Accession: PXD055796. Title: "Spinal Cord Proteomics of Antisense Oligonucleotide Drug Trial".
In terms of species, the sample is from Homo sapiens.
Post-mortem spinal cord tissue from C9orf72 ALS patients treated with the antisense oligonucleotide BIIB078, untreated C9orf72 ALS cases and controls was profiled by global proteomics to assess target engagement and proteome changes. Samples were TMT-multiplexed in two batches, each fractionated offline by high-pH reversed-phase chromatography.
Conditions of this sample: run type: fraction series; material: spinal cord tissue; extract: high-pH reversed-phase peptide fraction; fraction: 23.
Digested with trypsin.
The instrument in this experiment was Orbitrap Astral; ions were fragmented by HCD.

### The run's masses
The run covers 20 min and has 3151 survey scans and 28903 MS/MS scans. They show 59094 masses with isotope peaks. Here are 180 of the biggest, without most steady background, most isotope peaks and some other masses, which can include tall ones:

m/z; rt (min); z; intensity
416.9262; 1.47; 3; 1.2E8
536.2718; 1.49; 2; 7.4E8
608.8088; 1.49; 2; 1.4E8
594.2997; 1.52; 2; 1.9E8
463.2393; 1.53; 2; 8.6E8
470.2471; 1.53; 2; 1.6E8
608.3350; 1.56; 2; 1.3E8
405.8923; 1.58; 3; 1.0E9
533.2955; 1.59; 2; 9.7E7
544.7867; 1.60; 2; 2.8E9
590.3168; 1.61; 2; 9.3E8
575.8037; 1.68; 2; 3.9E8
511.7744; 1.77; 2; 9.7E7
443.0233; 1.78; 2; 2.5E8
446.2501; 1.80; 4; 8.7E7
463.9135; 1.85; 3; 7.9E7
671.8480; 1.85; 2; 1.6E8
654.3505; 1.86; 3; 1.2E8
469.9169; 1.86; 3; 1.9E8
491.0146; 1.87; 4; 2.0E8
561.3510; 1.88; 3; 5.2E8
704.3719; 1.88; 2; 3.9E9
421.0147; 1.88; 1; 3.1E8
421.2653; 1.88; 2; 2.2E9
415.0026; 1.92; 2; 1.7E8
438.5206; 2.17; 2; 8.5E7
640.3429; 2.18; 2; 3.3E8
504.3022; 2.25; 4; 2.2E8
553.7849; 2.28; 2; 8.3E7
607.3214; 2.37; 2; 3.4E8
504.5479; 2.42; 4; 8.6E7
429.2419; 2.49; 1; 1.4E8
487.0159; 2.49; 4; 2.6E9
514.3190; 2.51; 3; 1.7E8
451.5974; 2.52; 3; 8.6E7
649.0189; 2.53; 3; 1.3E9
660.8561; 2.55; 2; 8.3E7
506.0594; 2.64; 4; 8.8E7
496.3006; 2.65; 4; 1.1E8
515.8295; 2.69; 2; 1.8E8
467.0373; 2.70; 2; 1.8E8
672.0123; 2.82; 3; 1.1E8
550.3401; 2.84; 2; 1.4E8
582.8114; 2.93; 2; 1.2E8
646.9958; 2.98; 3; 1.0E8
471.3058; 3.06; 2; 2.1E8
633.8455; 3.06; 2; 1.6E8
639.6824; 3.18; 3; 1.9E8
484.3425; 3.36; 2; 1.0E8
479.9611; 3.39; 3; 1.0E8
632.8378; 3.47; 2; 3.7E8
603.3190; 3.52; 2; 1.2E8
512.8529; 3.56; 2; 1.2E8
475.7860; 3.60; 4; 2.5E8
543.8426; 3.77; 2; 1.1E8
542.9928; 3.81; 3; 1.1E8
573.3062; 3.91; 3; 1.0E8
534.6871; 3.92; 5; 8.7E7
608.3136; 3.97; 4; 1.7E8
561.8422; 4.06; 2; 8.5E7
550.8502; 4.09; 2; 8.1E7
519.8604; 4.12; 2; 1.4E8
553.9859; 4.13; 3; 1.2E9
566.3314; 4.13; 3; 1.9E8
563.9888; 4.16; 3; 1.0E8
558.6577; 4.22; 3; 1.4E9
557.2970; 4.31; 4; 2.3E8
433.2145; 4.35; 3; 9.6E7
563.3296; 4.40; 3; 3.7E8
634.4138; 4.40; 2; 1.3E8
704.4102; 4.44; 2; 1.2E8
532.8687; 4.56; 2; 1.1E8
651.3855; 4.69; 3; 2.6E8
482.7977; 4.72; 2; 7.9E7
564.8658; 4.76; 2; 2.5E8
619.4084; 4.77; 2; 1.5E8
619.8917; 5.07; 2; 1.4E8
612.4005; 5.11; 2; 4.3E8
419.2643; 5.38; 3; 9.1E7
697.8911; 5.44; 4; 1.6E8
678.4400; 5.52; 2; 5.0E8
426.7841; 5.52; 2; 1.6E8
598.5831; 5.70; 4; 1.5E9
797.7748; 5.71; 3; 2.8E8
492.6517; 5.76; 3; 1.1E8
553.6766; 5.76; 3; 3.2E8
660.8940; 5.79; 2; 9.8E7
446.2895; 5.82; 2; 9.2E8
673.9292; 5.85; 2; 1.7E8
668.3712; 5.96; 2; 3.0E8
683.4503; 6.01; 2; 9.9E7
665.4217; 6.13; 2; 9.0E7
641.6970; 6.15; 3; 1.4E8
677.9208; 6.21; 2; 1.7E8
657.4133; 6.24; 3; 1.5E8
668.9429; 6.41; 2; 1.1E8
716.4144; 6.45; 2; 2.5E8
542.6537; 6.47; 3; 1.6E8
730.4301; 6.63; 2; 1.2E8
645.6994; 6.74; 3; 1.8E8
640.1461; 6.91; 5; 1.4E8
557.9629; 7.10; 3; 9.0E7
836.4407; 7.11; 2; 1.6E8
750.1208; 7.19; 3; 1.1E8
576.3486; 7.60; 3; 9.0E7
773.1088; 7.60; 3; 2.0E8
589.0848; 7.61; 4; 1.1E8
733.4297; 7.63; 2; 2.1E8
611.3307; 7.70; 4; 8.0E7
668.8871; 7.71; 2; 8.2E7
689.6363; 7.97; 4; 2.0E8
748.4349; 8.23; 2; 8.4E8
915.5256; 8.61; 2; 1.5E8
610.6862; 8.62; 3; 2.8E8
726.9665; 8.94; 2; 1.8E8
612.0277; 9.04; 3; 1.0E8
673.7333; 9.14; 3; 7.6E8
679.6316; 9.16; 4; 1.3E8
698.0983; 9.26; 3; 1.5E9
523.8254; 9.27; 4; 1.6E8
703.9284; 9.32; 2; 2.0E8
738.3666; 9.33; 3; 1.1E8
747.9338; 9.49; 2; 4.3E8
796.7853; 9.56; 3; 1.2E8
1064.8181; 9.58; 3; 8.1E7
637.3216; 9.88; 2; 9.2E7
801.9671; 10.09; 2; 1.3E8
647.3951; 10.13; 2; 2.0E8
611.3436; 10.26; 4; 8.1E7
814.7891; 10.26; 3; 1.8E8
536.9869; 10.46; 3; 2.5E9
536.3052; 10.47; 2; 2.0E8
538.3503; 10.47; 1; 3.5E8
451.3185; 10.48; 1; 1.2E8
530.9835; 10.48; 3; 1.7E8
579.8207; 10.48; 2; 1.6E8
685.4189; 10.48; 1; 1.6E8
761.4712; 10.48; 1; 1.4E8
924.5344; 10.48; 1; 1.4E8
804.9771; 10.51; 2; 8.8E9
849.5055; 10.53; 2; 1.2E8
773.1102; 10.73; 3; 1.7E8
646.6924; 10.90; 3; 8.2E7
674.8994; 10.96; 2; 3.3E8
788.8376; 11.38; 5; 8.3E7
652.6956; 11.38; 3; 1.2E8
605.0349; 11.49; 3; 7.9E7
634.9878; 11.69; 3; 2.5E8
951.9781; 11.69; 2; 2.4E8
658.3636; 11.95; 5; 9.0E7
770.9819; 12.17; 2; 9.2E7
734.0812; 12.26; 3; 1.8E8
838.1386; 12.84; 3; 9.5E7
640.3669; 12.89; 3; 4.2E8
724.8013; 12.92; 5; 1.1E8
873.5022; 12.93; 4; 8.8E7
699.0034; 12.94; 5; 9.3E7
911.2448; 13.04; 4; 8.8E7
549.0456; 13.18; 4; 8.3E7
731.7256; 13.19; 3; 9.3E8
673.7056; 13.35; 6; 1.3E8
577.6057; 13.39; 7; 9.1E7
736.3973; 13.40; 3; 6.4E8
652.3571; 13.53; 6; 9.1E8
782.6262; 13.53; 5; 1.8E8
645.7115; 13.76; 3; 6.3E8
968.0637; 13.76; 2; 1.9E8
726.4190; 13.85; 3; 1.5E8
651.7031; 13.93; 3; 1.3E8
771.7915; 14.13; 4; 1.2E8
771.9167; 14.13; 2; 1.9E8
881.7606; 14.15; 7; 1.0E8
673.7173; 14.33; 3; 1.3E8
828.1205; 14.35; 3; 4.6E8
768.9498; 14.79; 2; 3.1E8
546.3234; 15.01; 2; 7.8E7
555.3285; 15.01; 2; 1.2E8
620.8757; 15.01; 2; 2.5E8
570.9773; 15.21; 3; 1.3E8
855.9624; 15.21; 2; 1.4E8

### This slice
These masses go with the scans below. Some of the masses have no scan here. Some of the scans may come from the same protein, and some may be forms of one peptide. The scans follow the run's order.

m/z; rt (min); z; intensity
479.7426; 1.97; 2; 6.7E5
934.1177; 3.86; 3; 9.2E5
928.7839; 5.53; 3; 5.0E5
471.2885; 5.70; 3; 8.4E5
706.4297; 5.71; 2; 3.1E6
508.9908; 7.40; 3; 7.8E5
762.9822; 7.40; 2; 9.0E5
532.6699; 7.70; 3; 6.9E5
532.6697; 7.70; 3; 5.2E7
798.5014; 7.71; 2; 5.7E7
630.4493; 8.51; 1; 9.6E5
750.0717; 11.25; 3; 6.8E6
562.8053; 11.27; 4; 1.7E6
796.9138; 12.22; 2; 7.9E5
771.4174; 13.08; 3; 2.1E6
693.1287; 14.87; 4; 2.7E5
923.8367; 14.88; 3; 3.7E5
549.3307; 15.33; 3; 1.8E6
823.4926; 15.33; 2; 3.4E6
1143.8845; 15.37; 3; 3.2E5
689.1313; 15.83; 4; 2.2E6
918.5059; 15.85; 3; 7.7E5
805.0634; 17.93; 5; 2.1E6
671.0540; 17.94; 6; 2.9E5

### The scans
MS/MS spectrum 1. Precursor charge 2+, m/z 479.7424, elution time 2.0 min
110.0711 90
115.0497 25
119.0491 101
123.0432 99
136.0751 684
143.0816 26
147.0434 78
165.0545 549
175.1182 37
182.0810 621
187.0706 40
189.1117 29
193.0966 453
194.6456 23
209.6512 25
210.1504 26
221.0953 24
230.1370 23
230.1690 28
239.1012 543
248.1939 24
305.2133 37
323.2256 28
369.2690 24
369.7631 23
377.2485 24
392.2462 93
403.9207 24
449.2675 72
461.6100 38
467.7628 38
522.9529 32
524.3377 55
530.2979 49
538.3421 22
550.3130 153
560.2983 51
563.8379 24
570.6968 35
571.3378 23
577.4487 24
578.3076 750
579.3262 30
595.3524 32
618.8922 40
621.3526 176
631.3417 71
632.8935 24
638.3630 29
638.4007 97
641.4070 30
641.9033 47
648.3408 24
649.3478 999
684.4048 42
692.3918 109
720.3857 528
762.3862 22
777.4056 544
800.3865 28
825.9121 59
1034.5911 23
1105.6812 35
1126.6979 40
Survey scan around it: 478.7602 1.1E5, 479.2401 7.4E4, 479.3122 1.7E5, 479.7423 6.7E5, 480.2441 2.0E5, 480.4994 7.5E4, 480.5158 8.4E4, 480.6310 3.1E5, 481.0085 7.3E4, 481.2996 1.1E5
Possible identities: {"(tmtpro)-SGEAAGY": "confident"}
Source protein: Glutathione hydrolase 5 proenzyme (GGT5, P36269)
Fragment assignments:
ion	m/z
y1	182.0810
y2	239.1012
b1	392.2462
b2	449.2675
b3	578.3076
b4	649.3478
b5	720.3857
b6	777.4056
b3-H2O	560.2983
b4-H2O	631.3417
a3	550.3130
a4	621.3526
a5	692.3918
int AA	143.0816
int GE	187.0706
imm. Y	136.0751
whole tag	305.2133

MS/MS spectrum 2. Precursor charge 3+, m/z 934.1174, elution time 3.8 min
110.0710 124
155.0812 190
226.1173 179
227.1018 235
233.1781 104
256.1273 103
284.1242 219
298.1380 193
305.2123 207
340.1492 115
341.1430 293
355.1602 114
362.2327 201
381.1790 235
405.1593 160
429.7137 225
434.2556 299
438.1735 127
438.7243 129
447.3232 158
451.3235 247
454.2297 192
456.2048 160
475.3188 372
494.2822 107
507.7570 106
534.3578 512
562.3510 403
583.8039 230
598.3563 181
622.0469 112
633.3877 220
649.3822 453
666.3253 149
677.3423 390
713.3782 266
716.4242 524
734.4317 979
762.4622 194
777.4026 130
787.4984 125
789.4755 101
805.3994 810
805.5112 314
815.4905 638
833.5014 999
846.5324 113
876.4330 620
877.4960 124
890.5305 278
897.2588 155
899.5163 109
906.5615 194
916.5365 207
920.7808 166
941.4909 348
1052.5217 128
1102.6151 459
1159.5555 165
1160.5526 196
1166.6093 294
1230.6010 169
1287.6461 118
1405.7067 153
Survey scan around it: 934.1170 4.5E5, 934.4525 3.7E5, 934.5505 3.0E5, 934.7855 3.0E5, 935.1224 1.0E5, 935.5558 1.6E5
Possible identities: {"(tmtpro)-EENQAGPEATTSDPQDLDM(ox)K(tmtpro)": "confident"}
Source protein: Paralemmin-1 (PALM, O75781)
Fragment assignments:
ion	m/z
y1	451.3235
y2	598.3563
y3	713.3782
y5	941.4909
y7	1166.6093
y7++	583.8039
b1	434.2556
b3	677.3423
b4	805.3994
b5	876.4330
b8	1159.5555
b9	1230.6010
y2-CH4SO	534.3578
y3-CH4SO	649.3822
y4-CH4SO	762.4622
y5-CH4SO	877.4960
y6-NH3	1052.5217
y10-CH4SO	1405.7067
a4	777.4026
int AGP	226.1173
int GPE	284.1242
int PEA	298.1380
int DPQ	341.1430
int AGPE	355.1602
int TTSD	405.1593
int PQDL	454.2297
whole tag	305.2123
b8 isotope	1160.5526

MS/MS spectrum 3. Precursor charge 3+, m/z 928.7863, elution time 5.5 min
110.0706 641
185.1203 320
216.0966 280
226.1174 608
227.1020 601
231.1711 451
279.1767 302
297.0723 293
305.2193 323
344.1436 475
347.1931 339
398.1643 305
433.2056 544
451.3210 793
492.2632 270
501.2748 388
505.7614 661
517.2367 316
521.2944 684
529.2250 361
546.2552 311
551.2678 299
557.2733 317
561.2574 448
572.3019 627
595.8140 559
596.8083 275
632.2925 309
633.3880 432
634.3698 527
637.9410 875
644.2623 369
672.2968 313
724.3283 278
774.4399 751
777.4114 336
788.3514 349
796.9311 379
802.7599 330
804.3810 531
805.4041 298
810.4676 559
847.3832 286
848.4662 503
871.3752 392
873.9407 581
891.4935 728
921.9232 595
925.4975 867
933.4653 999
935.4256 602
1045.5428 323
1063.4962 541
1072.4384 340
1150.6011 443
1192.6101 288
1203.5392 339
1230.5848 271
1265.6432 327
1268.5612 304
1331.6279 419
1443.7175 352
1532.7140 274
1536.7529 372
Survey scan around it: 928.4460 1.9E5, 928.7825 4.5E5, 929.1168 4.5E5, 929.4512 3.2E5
Compared with scan 2, this peptide measures about 15.99 Da lighter. Recurring here: scan 2's b4, b9 and y1. Shifted by that mass: scan 2's y5 to 925.4975, y7 to 1150.6011.
Possible identities: {"(tmtpro)-EENQAGPEATTSDPQDLDMK(tmtpro)": "probable"}
Source protein: Paralemmin-1 (PALM, O75781)
Fragment assignments:
ion	m/z
y1	451.3210
y4	810.4676
y5	925.4975
y7	1150.6011
y8	1265.6432
b4	805.4041
b6	933.4653
b9	1230.5848
b10	1331.6279
y11-H2O	1536.7529

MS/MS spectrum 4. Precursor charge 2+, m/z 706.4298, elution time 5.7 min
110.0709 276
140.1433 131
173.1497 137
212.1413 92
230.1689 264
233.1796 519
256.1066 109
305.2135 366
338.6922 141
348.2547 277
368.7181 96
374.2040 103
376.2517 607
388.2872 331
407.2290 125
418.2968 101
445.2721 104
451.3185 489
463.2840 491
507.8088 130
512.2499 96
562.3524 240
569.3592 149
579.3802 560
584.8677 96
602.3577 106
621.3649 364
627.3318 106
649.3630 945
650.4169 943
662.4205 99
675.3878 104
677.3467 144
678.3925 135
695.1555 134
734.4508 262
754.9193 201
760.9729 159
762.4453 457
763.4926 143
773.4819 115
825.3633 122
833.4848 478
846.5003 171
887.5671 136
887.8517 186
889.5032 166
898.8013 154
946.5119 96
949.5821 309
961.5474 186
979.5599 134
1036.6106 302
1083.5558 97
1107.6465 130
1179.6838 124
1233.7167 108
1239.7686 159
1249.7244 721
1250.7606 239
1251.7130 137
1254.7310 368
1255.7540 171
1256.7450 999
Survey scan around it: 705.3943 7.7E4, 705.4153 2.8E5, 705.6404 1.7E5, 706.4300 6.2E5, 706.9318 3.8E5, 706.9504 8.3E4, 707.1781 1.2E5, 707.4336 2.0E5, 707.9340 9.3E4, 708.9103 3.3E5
Possible identities: {"(tmtpro)-ASWIAQK(tmtpro)": "confident"}
Source protein: Di-N-acetylchitobiase (CTBS, Q01459)
Fragment assignments:
ion	m/z
y1	451.3185
y2	579.3802
y3	650.4169
y4	763.4926
y5	949.5821
y6	1036.6106
b1	376.2517
b2	463.2840
b3	649.3630
b4	762.4453
b5	833.4848
b6	961.5474
y2-NH3	562.3524
b2-H2O	445.2721
a1	348.2547
a3	621.3649
a4	734.4508
whole tag	305.2135

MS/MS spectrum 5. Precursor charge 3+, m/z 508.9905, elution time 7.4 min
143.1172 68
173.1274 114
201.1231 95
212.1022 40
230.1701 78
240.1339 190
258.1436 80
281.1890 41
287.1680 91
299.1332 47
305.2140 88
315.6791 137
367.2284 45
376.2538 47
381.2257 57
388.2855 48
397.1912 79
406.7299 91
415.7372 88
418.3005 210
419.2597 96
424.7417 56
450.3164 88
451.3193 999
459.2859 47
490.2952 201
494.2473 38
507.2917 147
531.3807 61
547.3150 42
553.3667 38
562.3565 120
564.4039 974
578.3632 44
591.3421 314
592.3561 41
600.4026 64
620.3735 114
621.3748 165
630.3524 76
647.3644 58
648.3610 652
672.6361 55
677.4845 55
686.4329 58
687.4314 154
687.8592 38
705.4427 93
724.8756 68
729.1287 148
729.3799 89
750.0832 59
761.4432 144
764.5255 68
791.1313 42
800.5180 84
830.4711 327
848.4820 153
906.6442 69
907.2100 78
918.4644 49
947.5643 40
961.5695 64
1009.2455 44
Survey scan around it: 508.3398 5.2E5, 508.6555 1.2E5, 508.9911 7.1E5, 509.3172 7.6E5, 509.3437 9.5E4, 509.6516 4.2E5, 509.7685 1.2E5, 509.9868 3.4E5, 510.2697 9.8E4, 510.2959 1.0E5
Possible identities: {"(tmtpro)-NATGISLIK(tmtpro)": "confident"}
Source protein: Glycerol-3-phosphate dehydrogenase [NAD(+)], cytoplasmic (GPD1, P21695)
Fragment assignments:
ion	m/z
y1	451.3193
y2	564.4039
y3	677.4845
y4	764.5255
b1	419.2597
b2	490.2952
b3	591.3421
b4	648.3610
b5	761.4432
b6	848.4820
b7	961.5695
b4-H2O	630.3524
b6-H2O	830.4711
int IS-CO	173.1274
int IS	201.1231
int GIS-H2O	240.1339
int GIS	258.1436
whole tag	305.2140

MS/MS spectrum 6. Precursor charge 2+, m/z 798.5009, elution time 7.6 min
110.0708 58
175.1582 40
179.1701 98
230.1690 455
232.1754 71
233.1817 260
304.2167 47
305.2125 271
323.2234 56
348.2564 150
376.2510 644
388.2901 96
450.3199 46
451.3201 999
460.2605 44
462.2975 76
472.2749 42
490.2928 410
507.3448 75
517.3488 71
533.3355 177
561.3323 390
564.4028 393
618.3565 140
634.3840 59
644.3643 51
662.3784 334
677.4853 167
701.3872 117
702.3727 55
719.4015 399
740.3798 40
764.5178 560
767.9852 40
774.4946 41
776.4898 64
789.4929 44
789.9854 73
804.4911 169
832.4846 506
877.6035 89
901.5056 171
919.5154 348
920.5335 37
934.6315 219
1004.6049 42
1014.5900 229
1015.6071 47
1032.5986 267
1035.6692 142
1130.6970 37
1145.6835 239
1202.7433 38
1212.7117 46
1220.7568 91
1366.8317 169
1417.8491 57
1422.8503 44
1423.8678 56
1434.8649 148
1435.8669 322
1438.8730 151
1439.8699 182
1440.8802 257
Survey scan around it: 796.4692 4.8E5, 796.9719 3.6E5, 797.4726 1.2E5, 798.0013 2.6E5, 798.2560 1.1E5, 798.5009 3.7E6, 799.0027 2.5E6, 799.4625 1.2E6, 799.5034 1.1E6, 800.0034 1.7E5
Against scan 5, the neutral mass is about 71.04 Da heavier. Recurring here: scan 5's y1, y2, y3 and y4. Shifted by that mass: scan 5's b1 to 490.2928 (b2 here), b2 to 561.3323 (b3 here), b3 to 662.3784 (b4 here), b4 to 719.4015 (b5 here), b5 to 832.4846 (b6 here).
Possible identities: {"(tmtpro)-ANATGISLIK(tmtpro)": "confident"}
Source protein: Glycerol-3-phosphate dehydrogenase [NAD(+)], cytoplasmic (GPD1, P21695)
Fragment assignments:
ion	m/z
y1	451.3201
y2	564.4028
y3	677.4853
y4	764.5178
y5	877.6035
y6	934.6315
y7	1035.6692
y9	1220.7568
b1	376.2510
b2	490.2928
b3	561.3323
b4	662.3784
b5	719.4015
b6	832.4846
b7	919.5154
b8	1032.5986
b9	1145.6835
y9-H2O	1202.7433
b4-H2O	644.3643
b5-H2O	701.3872
b5-NH3	702.3727
b7-H2O	901.5056
b8-H2O	1014.5900
a1	348.2564
a2	462.2975
a3	533.3355
a4	634.3840
a6	804.4911
a8	1004.6049
p-H2O++	789.4929
p-NH3++	789.9854
whole tag	305.2125

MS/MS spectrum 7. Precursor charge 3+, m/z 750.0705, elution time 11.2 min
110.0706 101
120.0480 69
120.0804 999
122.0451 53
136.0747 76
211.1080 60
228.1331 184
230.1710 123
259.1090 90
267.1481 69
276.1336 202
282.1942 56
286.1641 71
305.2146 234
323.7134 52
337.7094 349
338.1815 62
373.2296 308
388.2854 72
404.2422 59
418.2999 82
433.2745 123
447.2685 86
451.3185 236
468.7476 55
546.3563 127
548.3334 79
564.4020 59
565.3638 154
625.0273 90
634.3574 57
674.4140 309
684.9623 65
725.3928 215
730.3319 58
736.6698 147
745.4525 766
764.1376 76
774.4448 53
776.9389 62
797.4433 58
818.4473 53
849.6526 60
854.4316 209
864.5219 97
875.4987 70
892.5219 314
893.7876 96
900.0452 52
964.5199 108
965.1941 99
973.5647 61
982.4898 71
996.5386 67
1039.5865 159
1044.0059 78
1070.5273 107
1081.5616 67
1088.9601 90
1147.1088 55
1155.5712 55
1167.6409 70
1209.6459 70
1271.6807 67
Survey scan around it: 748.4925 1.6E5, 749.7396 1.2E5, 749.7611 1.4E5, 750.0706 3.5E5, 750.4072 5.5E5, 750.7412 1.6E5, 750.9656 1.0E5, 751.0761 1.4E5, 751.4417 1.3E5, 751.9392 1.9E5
Possible identities: {"(tmtpro)-AGLQAFFQVQEC(cam)NK(tmtpro)": "confident"}
Source protein: Ceruloplasmin (CP, P00450)
Fragment assignments:
ion	m/z
y1	451.3185
y2	565.3638
y3	725.3928
y4	854.4316
y5	982.4898
y6	1081.5616
b2	433.2745
b3	546.3563
b4	674.4140
b5	745.4525
b6	892.5219
b7	1039.5865
b8	1167.6409
y2-NH3	548.3334
b6-NH3	875.4987
a6	864.5219
int QV	228.1331
int FQ	276.1336
imm. F	120.0804
whole tag	305.2146

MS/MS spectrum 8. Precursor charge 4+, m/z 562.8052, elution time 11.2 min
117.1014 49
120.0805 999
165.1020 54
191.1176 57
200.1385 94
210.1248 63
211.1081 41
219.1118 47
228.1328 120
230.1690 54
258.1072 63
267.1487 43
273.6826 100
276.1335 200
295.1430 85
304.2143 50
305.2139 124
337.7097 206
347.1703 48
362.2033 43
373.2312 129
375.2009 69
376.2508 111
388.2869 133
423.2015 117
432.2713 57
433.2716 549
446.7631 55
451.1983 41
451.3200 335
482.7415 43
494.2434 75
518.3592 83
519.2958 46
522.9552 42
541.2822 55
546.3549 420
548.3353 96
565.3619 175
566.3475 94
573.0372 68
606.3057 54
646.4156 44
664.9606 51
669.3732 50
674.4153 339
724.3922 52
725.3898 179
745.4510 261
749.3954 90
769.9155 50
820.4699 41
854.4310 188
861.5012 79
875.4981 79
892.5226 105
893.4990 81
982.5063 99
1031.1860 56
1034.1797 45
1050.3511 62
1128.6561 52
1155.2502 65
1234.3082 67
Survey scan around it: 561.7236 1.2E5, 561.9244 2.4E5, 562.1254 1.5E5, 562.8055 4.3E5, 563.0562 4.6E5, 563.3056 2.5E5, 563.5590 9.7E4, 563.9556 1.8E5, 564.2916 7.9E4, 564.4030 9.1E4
The same neutral mass as scan 7, at another charge and at about the same time. The peaks in common include scan 7's b4, b5, b6, y1, y2, y3, y4 and y5.
Possible identities: {"(tmtpro)-AGLQAFFQVQEC(cam)NK(tmtpro)": "confident"}
Source protein: Ceruloplasmin (CP, P00450)
Fragment assignments:
ion	m/z
y1	451.3200
y2	565.3619
y3	725.3898
y4	854.4310
y5	982.5063
y6++	541.2822
b1	376.2508
b2	433.2716
b3	546.3549
b4	674.4153
b5	745.4510
b6	892.5226
y2-NH3	548.3353
y5-H2O++	482.7415
b6-NH3	875.4981
a3	518.3592
a4	646.4156
int AF-CO	191.1176
int QV-CO	200.1385
int AF	219.1118
int QV	228.1328
int QE	258.1072
int FF-CO	267.1487
int FQ	276.1335
int FF	295.1430
int QAF	347.1703
int FQV	375.2009
int FFQ	423.2015
imm. F	120.0805
whole tag	305.2139

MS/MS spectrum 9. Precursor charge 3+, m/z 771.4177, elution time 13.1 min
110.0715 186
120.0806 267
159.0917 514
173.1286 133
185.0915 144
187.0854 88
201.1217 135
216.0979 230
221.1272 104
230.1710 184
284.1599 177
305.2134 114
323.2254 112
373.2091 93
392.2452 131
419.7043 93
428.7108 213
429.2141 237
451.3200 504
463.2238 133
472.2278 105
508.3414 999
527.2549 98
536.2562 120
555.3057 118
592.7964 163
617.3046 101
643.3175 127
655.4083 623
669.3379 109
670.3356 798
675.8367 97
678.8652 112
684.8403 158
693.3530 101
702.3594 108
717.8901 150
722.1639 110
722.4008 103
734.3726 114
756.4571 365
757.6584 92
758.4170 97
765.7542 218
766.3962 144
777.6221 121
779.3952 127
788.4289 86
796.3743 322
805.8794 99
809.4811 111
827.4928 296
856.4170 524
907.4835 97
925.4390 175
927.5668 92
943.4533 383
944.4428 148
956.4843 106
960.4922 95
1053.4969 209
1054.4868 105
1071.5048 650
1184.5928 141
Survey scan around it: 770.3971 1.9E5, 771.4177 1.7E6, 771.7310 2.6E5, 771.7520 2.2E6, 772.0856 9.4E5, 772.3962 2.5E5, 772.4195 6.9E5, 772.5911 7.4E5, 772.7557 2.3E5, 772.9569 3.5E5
Possible identities: {"(tmtpro)-SYDWSQITTVATFGK(tmtpro)": "confident"}
Source protein: Di-N-acetylchitobiase (CTBS, Q01459)
Fragment assignments:
ion	m/z
y1	451.3200
y2	508.3414
y3	655.4083
y4	756.4571
y5	827.4928
b1	392.2452
b2	555.3057
b3	670.3356
b4	856.4170
b5	943.4533
b6	1071.5048
b7	1184.5928
y5-H2O	809.4811
b5-H2O	925.4390
b6-H2O	1053.4969
b6-NH3	1054.4868
int TV-CO	173.1286
int TV	201.1217
int SQ	216.0979
int TTVA	373.2091
imm. F	120.0806
imm. W	159.0917
whole tag	305.2134

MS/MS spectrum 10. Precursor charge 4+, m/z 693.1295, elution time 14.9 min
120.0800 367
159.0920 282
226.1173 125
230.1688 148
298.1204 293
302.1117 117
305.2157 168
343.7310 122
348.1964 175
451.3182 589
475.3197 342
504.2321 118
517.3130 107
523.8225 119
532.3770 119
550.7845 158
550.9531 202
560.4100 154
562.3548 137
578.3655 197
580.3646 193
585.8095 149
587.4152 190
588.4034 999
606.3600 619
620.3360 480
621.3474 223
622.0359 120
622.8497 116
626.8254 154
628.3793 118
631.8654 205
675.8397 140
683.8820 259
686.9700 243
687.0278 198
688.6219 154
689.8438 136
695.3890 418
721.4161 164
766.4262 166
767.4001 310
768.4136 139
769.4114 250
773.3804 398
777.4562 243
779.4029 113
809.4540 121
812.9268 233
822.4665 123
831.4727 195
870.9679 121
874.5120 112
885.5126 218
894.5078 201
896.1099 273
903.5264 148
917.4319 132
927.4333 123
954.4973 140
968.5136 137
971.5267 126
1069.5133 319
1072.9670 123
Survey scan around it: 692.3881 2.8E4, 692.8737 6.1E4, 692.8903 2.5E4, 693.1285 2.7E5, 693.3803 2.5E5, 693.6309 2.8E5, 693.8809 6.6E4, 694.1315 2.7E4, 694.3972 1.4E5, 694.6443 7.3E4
Possible identities: {"(tmtpro)-LGIPMSVLM(ox)GANIASEVADEK(tmtpro)": "probable"}
Source protein: Glycerol-3-phosphate dehydrogenase [NAD(+)], cytoplasmic (GPD1, P21695)
Fragment assignments:
ion	m/z
y1	451.3182
y2	580.3646
y3	695.3890
y3++	348.1964
y4	766.4262
b2	475.3197
b3	588.4034
b6	903.5264
y2-H2O	562.3548
b6-H2O	885.5126
a3	560.4100
p-H2O++++	688.6219
whole tag	305.2157

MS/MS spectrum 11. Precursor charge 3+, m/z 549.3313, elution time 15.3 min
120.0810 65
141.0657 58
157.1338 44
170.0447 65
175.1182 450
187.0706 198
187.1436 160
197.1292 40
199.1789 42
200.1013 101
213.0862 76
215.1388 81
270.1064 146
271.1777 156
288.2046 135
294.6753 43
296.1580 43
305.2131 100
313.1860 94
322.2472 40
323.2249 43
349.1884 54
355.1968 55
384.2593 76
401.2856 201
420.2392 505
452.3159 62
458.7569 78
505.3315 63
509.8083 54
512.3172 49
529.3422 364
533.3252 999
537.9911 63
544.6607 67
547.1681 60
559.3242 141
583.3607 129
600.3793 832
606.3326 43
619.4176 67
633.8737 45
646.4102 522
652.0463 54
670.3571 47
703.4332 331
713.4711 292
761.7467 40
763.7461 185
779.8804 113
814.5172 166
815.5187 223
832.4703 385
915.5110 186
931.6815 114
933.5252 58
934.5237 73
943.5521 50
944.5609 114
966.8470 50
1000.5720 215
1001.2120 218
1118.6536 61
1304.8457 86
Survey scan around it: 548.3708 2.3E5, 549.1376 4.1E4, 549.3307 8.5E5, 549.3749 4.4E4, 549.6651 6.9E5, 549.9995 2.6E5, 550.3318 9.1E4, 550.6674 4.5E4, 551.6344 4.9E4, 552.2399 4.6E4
Possible identities: {"(tmtpro)-DLLGETLAQLIR": "confident"}
Source protein: Glutathione hydrolase 5 proenzyme (GGT5, P36269)
Fragment assignments:
ion	m/z
y1	175.1182
y2	288.2046
y3	401.2856
y4	529.3422
y5	600.3793
y6	713.4711
y7	814.5172
y8	943.5521
y9	1000.5720
b1	420.2392
b2	533.3252
b3	646.4102
b4	703.4332
b5	832.4703
b6	933.5252
y2-NH3	271.1777
y3-NH3	384.2593
y4-NH3	512.3172
y5-NH3	583.3607
b6-H2O	915.5110
a2	505.3315
int GE	187.0706
int TL-CO	187.1436
int TL-H2O	197.1292
int AQ	200.1013
int TL	215.1388
int LAQ	313.1860
whole tag	305.2131

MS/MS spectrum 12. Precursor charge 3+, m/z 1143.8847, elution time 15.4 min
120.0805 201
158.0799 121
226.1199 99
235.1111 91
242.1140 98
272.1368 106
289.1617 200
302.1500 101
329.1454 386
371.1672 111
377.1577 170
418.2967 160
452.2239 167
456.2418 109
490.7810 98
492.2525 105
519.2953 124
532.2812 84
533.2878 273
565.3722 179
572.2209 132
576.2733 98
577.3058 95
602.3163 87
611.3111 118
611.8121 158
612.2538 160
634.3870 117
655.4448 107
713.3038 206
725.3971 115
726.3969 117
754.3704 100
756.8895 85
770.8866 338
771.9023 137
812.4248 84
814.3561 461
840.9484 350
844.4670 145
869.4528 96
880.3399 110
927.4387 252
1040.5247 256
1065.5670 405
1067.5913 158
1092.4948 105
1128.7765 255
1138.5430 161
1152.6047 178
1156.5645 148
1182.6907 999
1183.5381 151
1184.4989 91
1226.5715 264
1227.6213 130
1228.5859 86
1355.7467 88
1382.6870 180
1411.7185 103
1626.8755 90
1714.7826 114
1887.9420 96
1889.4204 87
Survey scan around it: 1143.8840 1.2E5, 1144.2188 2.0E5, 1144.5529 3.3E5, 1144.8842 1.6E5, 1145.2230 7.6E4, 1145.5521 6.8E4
Possible identities: {"(tmtpro)-LFC(cam)SGPVSSATFLESC(cam)GVADLITTC(cam)YGGR": "confident"}
Source protein: Glycerol-3-phosphate dehydrogenase [NAD(+)], cytoplasmic (GPD1, P21695)
Fragment assignments:
ion	m/z
y3	289.1617
y4	452.2239
y5	612.2538
y6	713.3038
y7	814.3561
y8	927.4387
y9	1040.5247
y11	1226.5715
y13	1382.6870
b1	418.2967
b2	565.3722
b3	725.3971
b4	812.4248
b5	869.4528
b7	1065.5670
b8	1152.6047
b11	1411.7185
b15	1887.9420
y3-NH3	272.1368
int SGP	242.1140
imm. F	120.0805

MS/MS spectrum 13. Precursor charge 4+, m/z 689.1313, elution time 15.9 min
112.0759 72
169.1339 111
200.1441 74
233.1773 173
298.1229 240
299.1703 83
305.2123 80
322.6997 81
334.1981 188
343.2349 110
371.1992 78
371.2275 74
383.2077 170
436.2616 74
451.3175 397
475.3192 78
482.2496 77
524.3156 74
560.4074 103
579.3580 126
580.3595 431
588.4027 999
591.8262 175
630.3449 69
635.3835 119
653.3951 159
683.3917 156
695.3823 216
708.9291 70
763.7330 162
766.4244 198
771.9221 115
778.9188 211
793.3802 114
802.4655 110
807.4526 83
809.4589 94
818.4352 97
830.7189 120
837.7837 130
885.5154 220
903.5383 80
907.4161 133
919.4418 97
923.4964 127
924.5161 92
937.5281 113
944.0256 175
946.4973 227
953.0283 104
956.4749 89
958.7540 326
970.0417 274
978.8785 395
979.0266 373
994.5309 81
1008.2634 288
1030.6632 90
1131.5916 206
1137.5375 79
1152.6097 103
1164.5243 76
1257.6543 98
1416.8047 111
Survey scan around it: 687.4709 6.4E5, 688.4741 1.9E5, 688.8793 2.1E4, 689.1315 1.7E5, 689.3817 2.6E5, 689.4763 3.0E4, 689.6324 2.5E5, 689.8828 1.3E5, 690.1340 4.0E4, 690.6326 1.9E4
Against scan 10, this peptide measures about 15.99 Da lighter. Recurring here: that scan's b2, b3, b6, y1, y2, y3 and y4.
Possible identities: {"(tmtpro)-LGIPMSVLMGANIASEVADEK(tmtpro)": "probable"}
Source protein: Glycerol-3-phosphate dehydrogenase [NAD(+)], cytoplasmic (GPD1, P21695)
Fragment assignments:
ion	m/z
y1	451.3175
y2	580.3595
y3	695.3823
y4	766.4244
y6	994.5309
y8	1152.6097
b2	475.3192
b3	588.4027
b6	903.5383
y19-NH3++	1131.5916
b6-H2O	885.5154
a3	560.4074
int ANI	299.1703
whole tag	305.2123

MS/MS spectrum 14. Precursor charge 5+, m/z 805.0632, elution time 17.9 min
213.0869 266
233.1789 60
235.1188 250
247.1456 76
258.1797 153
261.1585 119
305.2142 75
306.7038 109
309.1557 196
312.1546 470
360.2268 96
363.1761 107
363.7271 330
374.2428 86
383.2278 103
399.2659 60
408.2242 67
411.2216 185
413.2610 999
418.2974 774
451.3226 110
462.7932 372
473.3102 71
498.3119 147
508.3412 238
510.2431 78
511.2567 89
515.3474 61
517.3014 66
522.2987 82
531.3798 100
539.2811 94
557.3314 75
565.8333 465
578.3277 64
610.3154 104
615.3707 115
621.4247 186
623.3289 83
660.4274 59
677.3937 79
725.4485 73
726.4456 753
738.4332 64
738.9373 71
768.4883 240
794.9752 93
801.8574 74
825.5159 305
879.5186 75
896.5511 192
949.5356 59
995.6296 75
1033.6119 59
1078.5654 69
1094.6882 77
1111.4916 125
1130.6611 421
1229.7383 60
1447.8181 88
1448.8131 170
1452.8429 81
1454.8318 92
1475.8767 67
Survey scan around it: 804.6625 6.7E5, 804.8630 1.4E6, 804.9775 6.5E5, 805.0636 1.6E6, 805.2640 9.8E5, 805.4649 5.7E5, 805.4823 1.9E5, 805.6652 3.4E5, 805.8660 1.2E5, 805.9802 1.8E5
Possible identities: {"(tmtpro)-LPPNVVAVPDVVQAAEDADILIFVVPHQFIGK(tmtpro) at M+2": "confident"}
Source protein: Glycerol-3-phosphate dehydrogenase [NAD(+)], cytoplasmic (GPD1, P21695)
Fragment assignments:
ion	m/z
y1	451.3226
y2	508.3412
y3	621.4247
y4	768.4883
y5	896.5511
y6	1033.6119
y6++	517.3014
y7	1130.6611
y7++	565.8333
y8	1229.7383
y8++	615.3707
y10	1475.8767
y10++	738.4332
y11++	794.9752
b1	418.2974
b2	515.3474
b4	726.4456
b5	825.5159
b7	995.6296
b8	1094.6882
y5-NH3	879.5186
y7-NH3++	557.3314
int PD	213.0869
int PH	235.1188
int FV	247.1456
int IF	261.1585
int PPN	309.1557
int VPD	312.1546
int IFV	360.2268
int PHQ	363.1761
int LIF	374.2428
int PPNV	408.2242
int VPDV	411.2216
int LIFV	473.3102
int PHQF	510.2431
int PDVVQ	539.2811
int PPNVVA	578.3277
int PDVVQA	610.3154
int PHQFI	623.3289
whole tag	305.2142
y10++ isotope	738.9373

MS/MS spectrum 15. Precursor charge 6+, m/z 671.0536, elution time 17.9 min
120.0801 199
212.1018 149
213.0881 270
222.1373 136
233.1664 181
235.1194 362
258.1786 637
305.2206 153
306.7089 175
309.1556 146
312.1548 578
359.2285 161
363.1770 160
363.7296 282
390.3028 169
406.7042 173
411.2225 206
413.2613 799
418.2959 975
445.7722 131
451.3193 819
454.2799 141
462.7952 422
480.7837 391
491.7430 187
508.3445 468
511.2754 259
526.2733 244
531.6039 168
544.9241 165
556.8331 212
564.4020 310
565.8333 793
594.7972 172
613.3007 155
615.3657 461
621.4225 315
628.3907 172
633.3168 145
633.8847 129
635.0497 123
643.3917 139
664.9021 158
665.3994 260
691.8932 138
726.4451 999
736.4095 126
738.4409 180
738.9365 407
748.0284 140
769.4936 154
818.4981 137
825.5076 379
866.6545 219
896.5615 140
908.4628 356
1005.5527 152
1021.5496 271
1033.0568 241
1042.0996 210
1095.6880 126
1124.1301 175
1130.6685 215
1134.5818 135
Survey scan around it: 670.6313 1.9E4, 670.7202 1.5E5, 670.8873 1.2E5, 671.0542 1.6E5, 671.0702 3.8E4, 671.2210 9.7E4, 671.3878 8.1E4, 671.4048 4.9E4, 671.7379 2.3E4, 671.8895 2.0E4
Possible identities: {"(tmtpro)-LPPNVVAVPDVVQAAEDADILIFVVPHQFIGK(tmtpro) at M+2": "probable"}
Source protein: Glycerol-3-phosphate dehydrogenase [NAD(+)], cytoplasmic (GPD1, P21695)
Fragment assignments:
ion	m/z
y1	451.3193
y2	508.3445
y3	621.4225
y5	896.5615
y7	1130.6685
y7++	565.8333
y8++	615.3657
y9++	664.9021
y10++	738.4409
b1	418.2959
b4	726.4451
b5	825.5076
a1	390.3028
int PPN	309.1556
int VPD	312.1548
int PHQ	363.1770
int VPDV	411.2225
int HQFI	526.2733
imm. F	120.0801
y9++ isotope	665.3994
y10++ isotope	738.9365

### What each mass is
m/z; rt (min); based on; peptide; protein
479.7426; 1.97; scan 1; (tmtpro)-SGEAAGY; GGT5
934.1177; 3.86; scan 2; (tmtpro)-EENQAGPEATTSDPQDLDM(ox)K(tmtpro); PALM
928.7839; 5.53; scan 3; (tmtpro)-EENQAGPEATTSDPQDLDMK(tmtpro); PALM
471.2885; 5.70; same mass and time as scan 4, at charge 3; (tmtpro)-ASWIAQK(tmtpro); CTBS
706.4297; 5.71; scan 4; (tmtpro)-ASWIAQK(tmtpro); CTBS
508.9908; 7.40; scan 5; (tmtpro)-NATGISLIK(tmtpro); GPD1
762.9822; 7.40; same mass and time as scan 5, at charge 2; (tmtpro)-NATGISLIK(tmtpro); GPD1
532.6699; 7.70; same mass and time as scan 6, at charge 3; (tmtpro)-ANATGISLIK(tmtpro); GPD1
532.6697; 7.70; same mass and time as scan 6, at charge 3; (tmtpro)-ANATGISLIK(tmtpro); GPD1
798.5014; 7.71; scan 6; (tmtpro)-ANATGISLIK(tmtpro); GPD1
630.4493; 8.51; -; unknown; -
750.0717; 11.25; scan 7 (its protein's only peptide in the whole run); (tmtpro)-AGLQAFFQVQEC(cam)NK(tmtpro); CP (rests on one peptide)
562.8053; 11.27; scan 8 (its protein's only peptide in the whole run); (tmtpro)-AGLQAFFQVQEC(cam)NK(tmtpro); CP (rests on one peptide)
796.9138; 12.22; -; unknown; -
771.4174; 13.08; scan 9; (tmtpro)-SYDWSQITTVATFGK(tmtpro); CTBS
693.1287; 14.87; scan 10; (tmtpro)-LGIPMSVLM(ox)GANIASEVADEK(tmtpro); GPD1
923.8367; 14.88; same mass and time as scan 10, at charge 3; (tmtpro)-LGIPMSVLM(ox)GANIASEVADEK(tmtpro); GPD1
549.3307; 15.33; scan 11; (tmtpro)-DLLGETLAQLIR; GGT5
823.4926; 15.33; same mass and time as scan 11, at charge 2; (tmtpro)-DLLGETLAQLIR; GGT5
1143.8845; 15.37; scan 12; (tmtpro)-LFC(cam)SGPVSSATFLESC(cam)GVADLITTC(cam)YGGR; GPD1
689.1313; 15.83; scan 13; (tmtpro)-LGIPMSVLMGANIASEVADEK(tmtpro); GPD1
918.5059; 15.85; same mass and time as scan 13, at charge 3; (tmtpro)-LGIPMSVLMGANIASEVADEK(tmtpro); GPD1
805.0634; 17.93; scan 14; (tmtpro)-LPPNVVAVPDVVQAAEDADILIFVVPHQFIGK(tmtpro) at M+2; GPD1
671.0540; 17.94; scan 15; (tmtpro)-LPPNVVAVPDVVQAAEDADILIFVVPHQFIGK(tmtpro) at M+2; GPD1

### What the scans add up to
- Scans 1 and 11: 2 peptides of Glutathione hydrolase 5 proenzyme (GGT5, P36269). These scans cover residues 351-362 and 580-586 of its 586 residues.
- Scans 4 and 9: 2 peptides of Di-N-acetylchitobiase (CTBS, Q01459). These scans cover residues 72-86 and 120-126 of its 385 residues.
- Scans 5, 6, 10, 12, 13, 14 and 15: 5 peptides of Glycerol-3-phosphate dehydrogenase [NAD(+)], cytoplasmic (GPD1, P21695). These scans cover residues 69-100, 111-120, 140-160 and 241-269 of its 349 residues.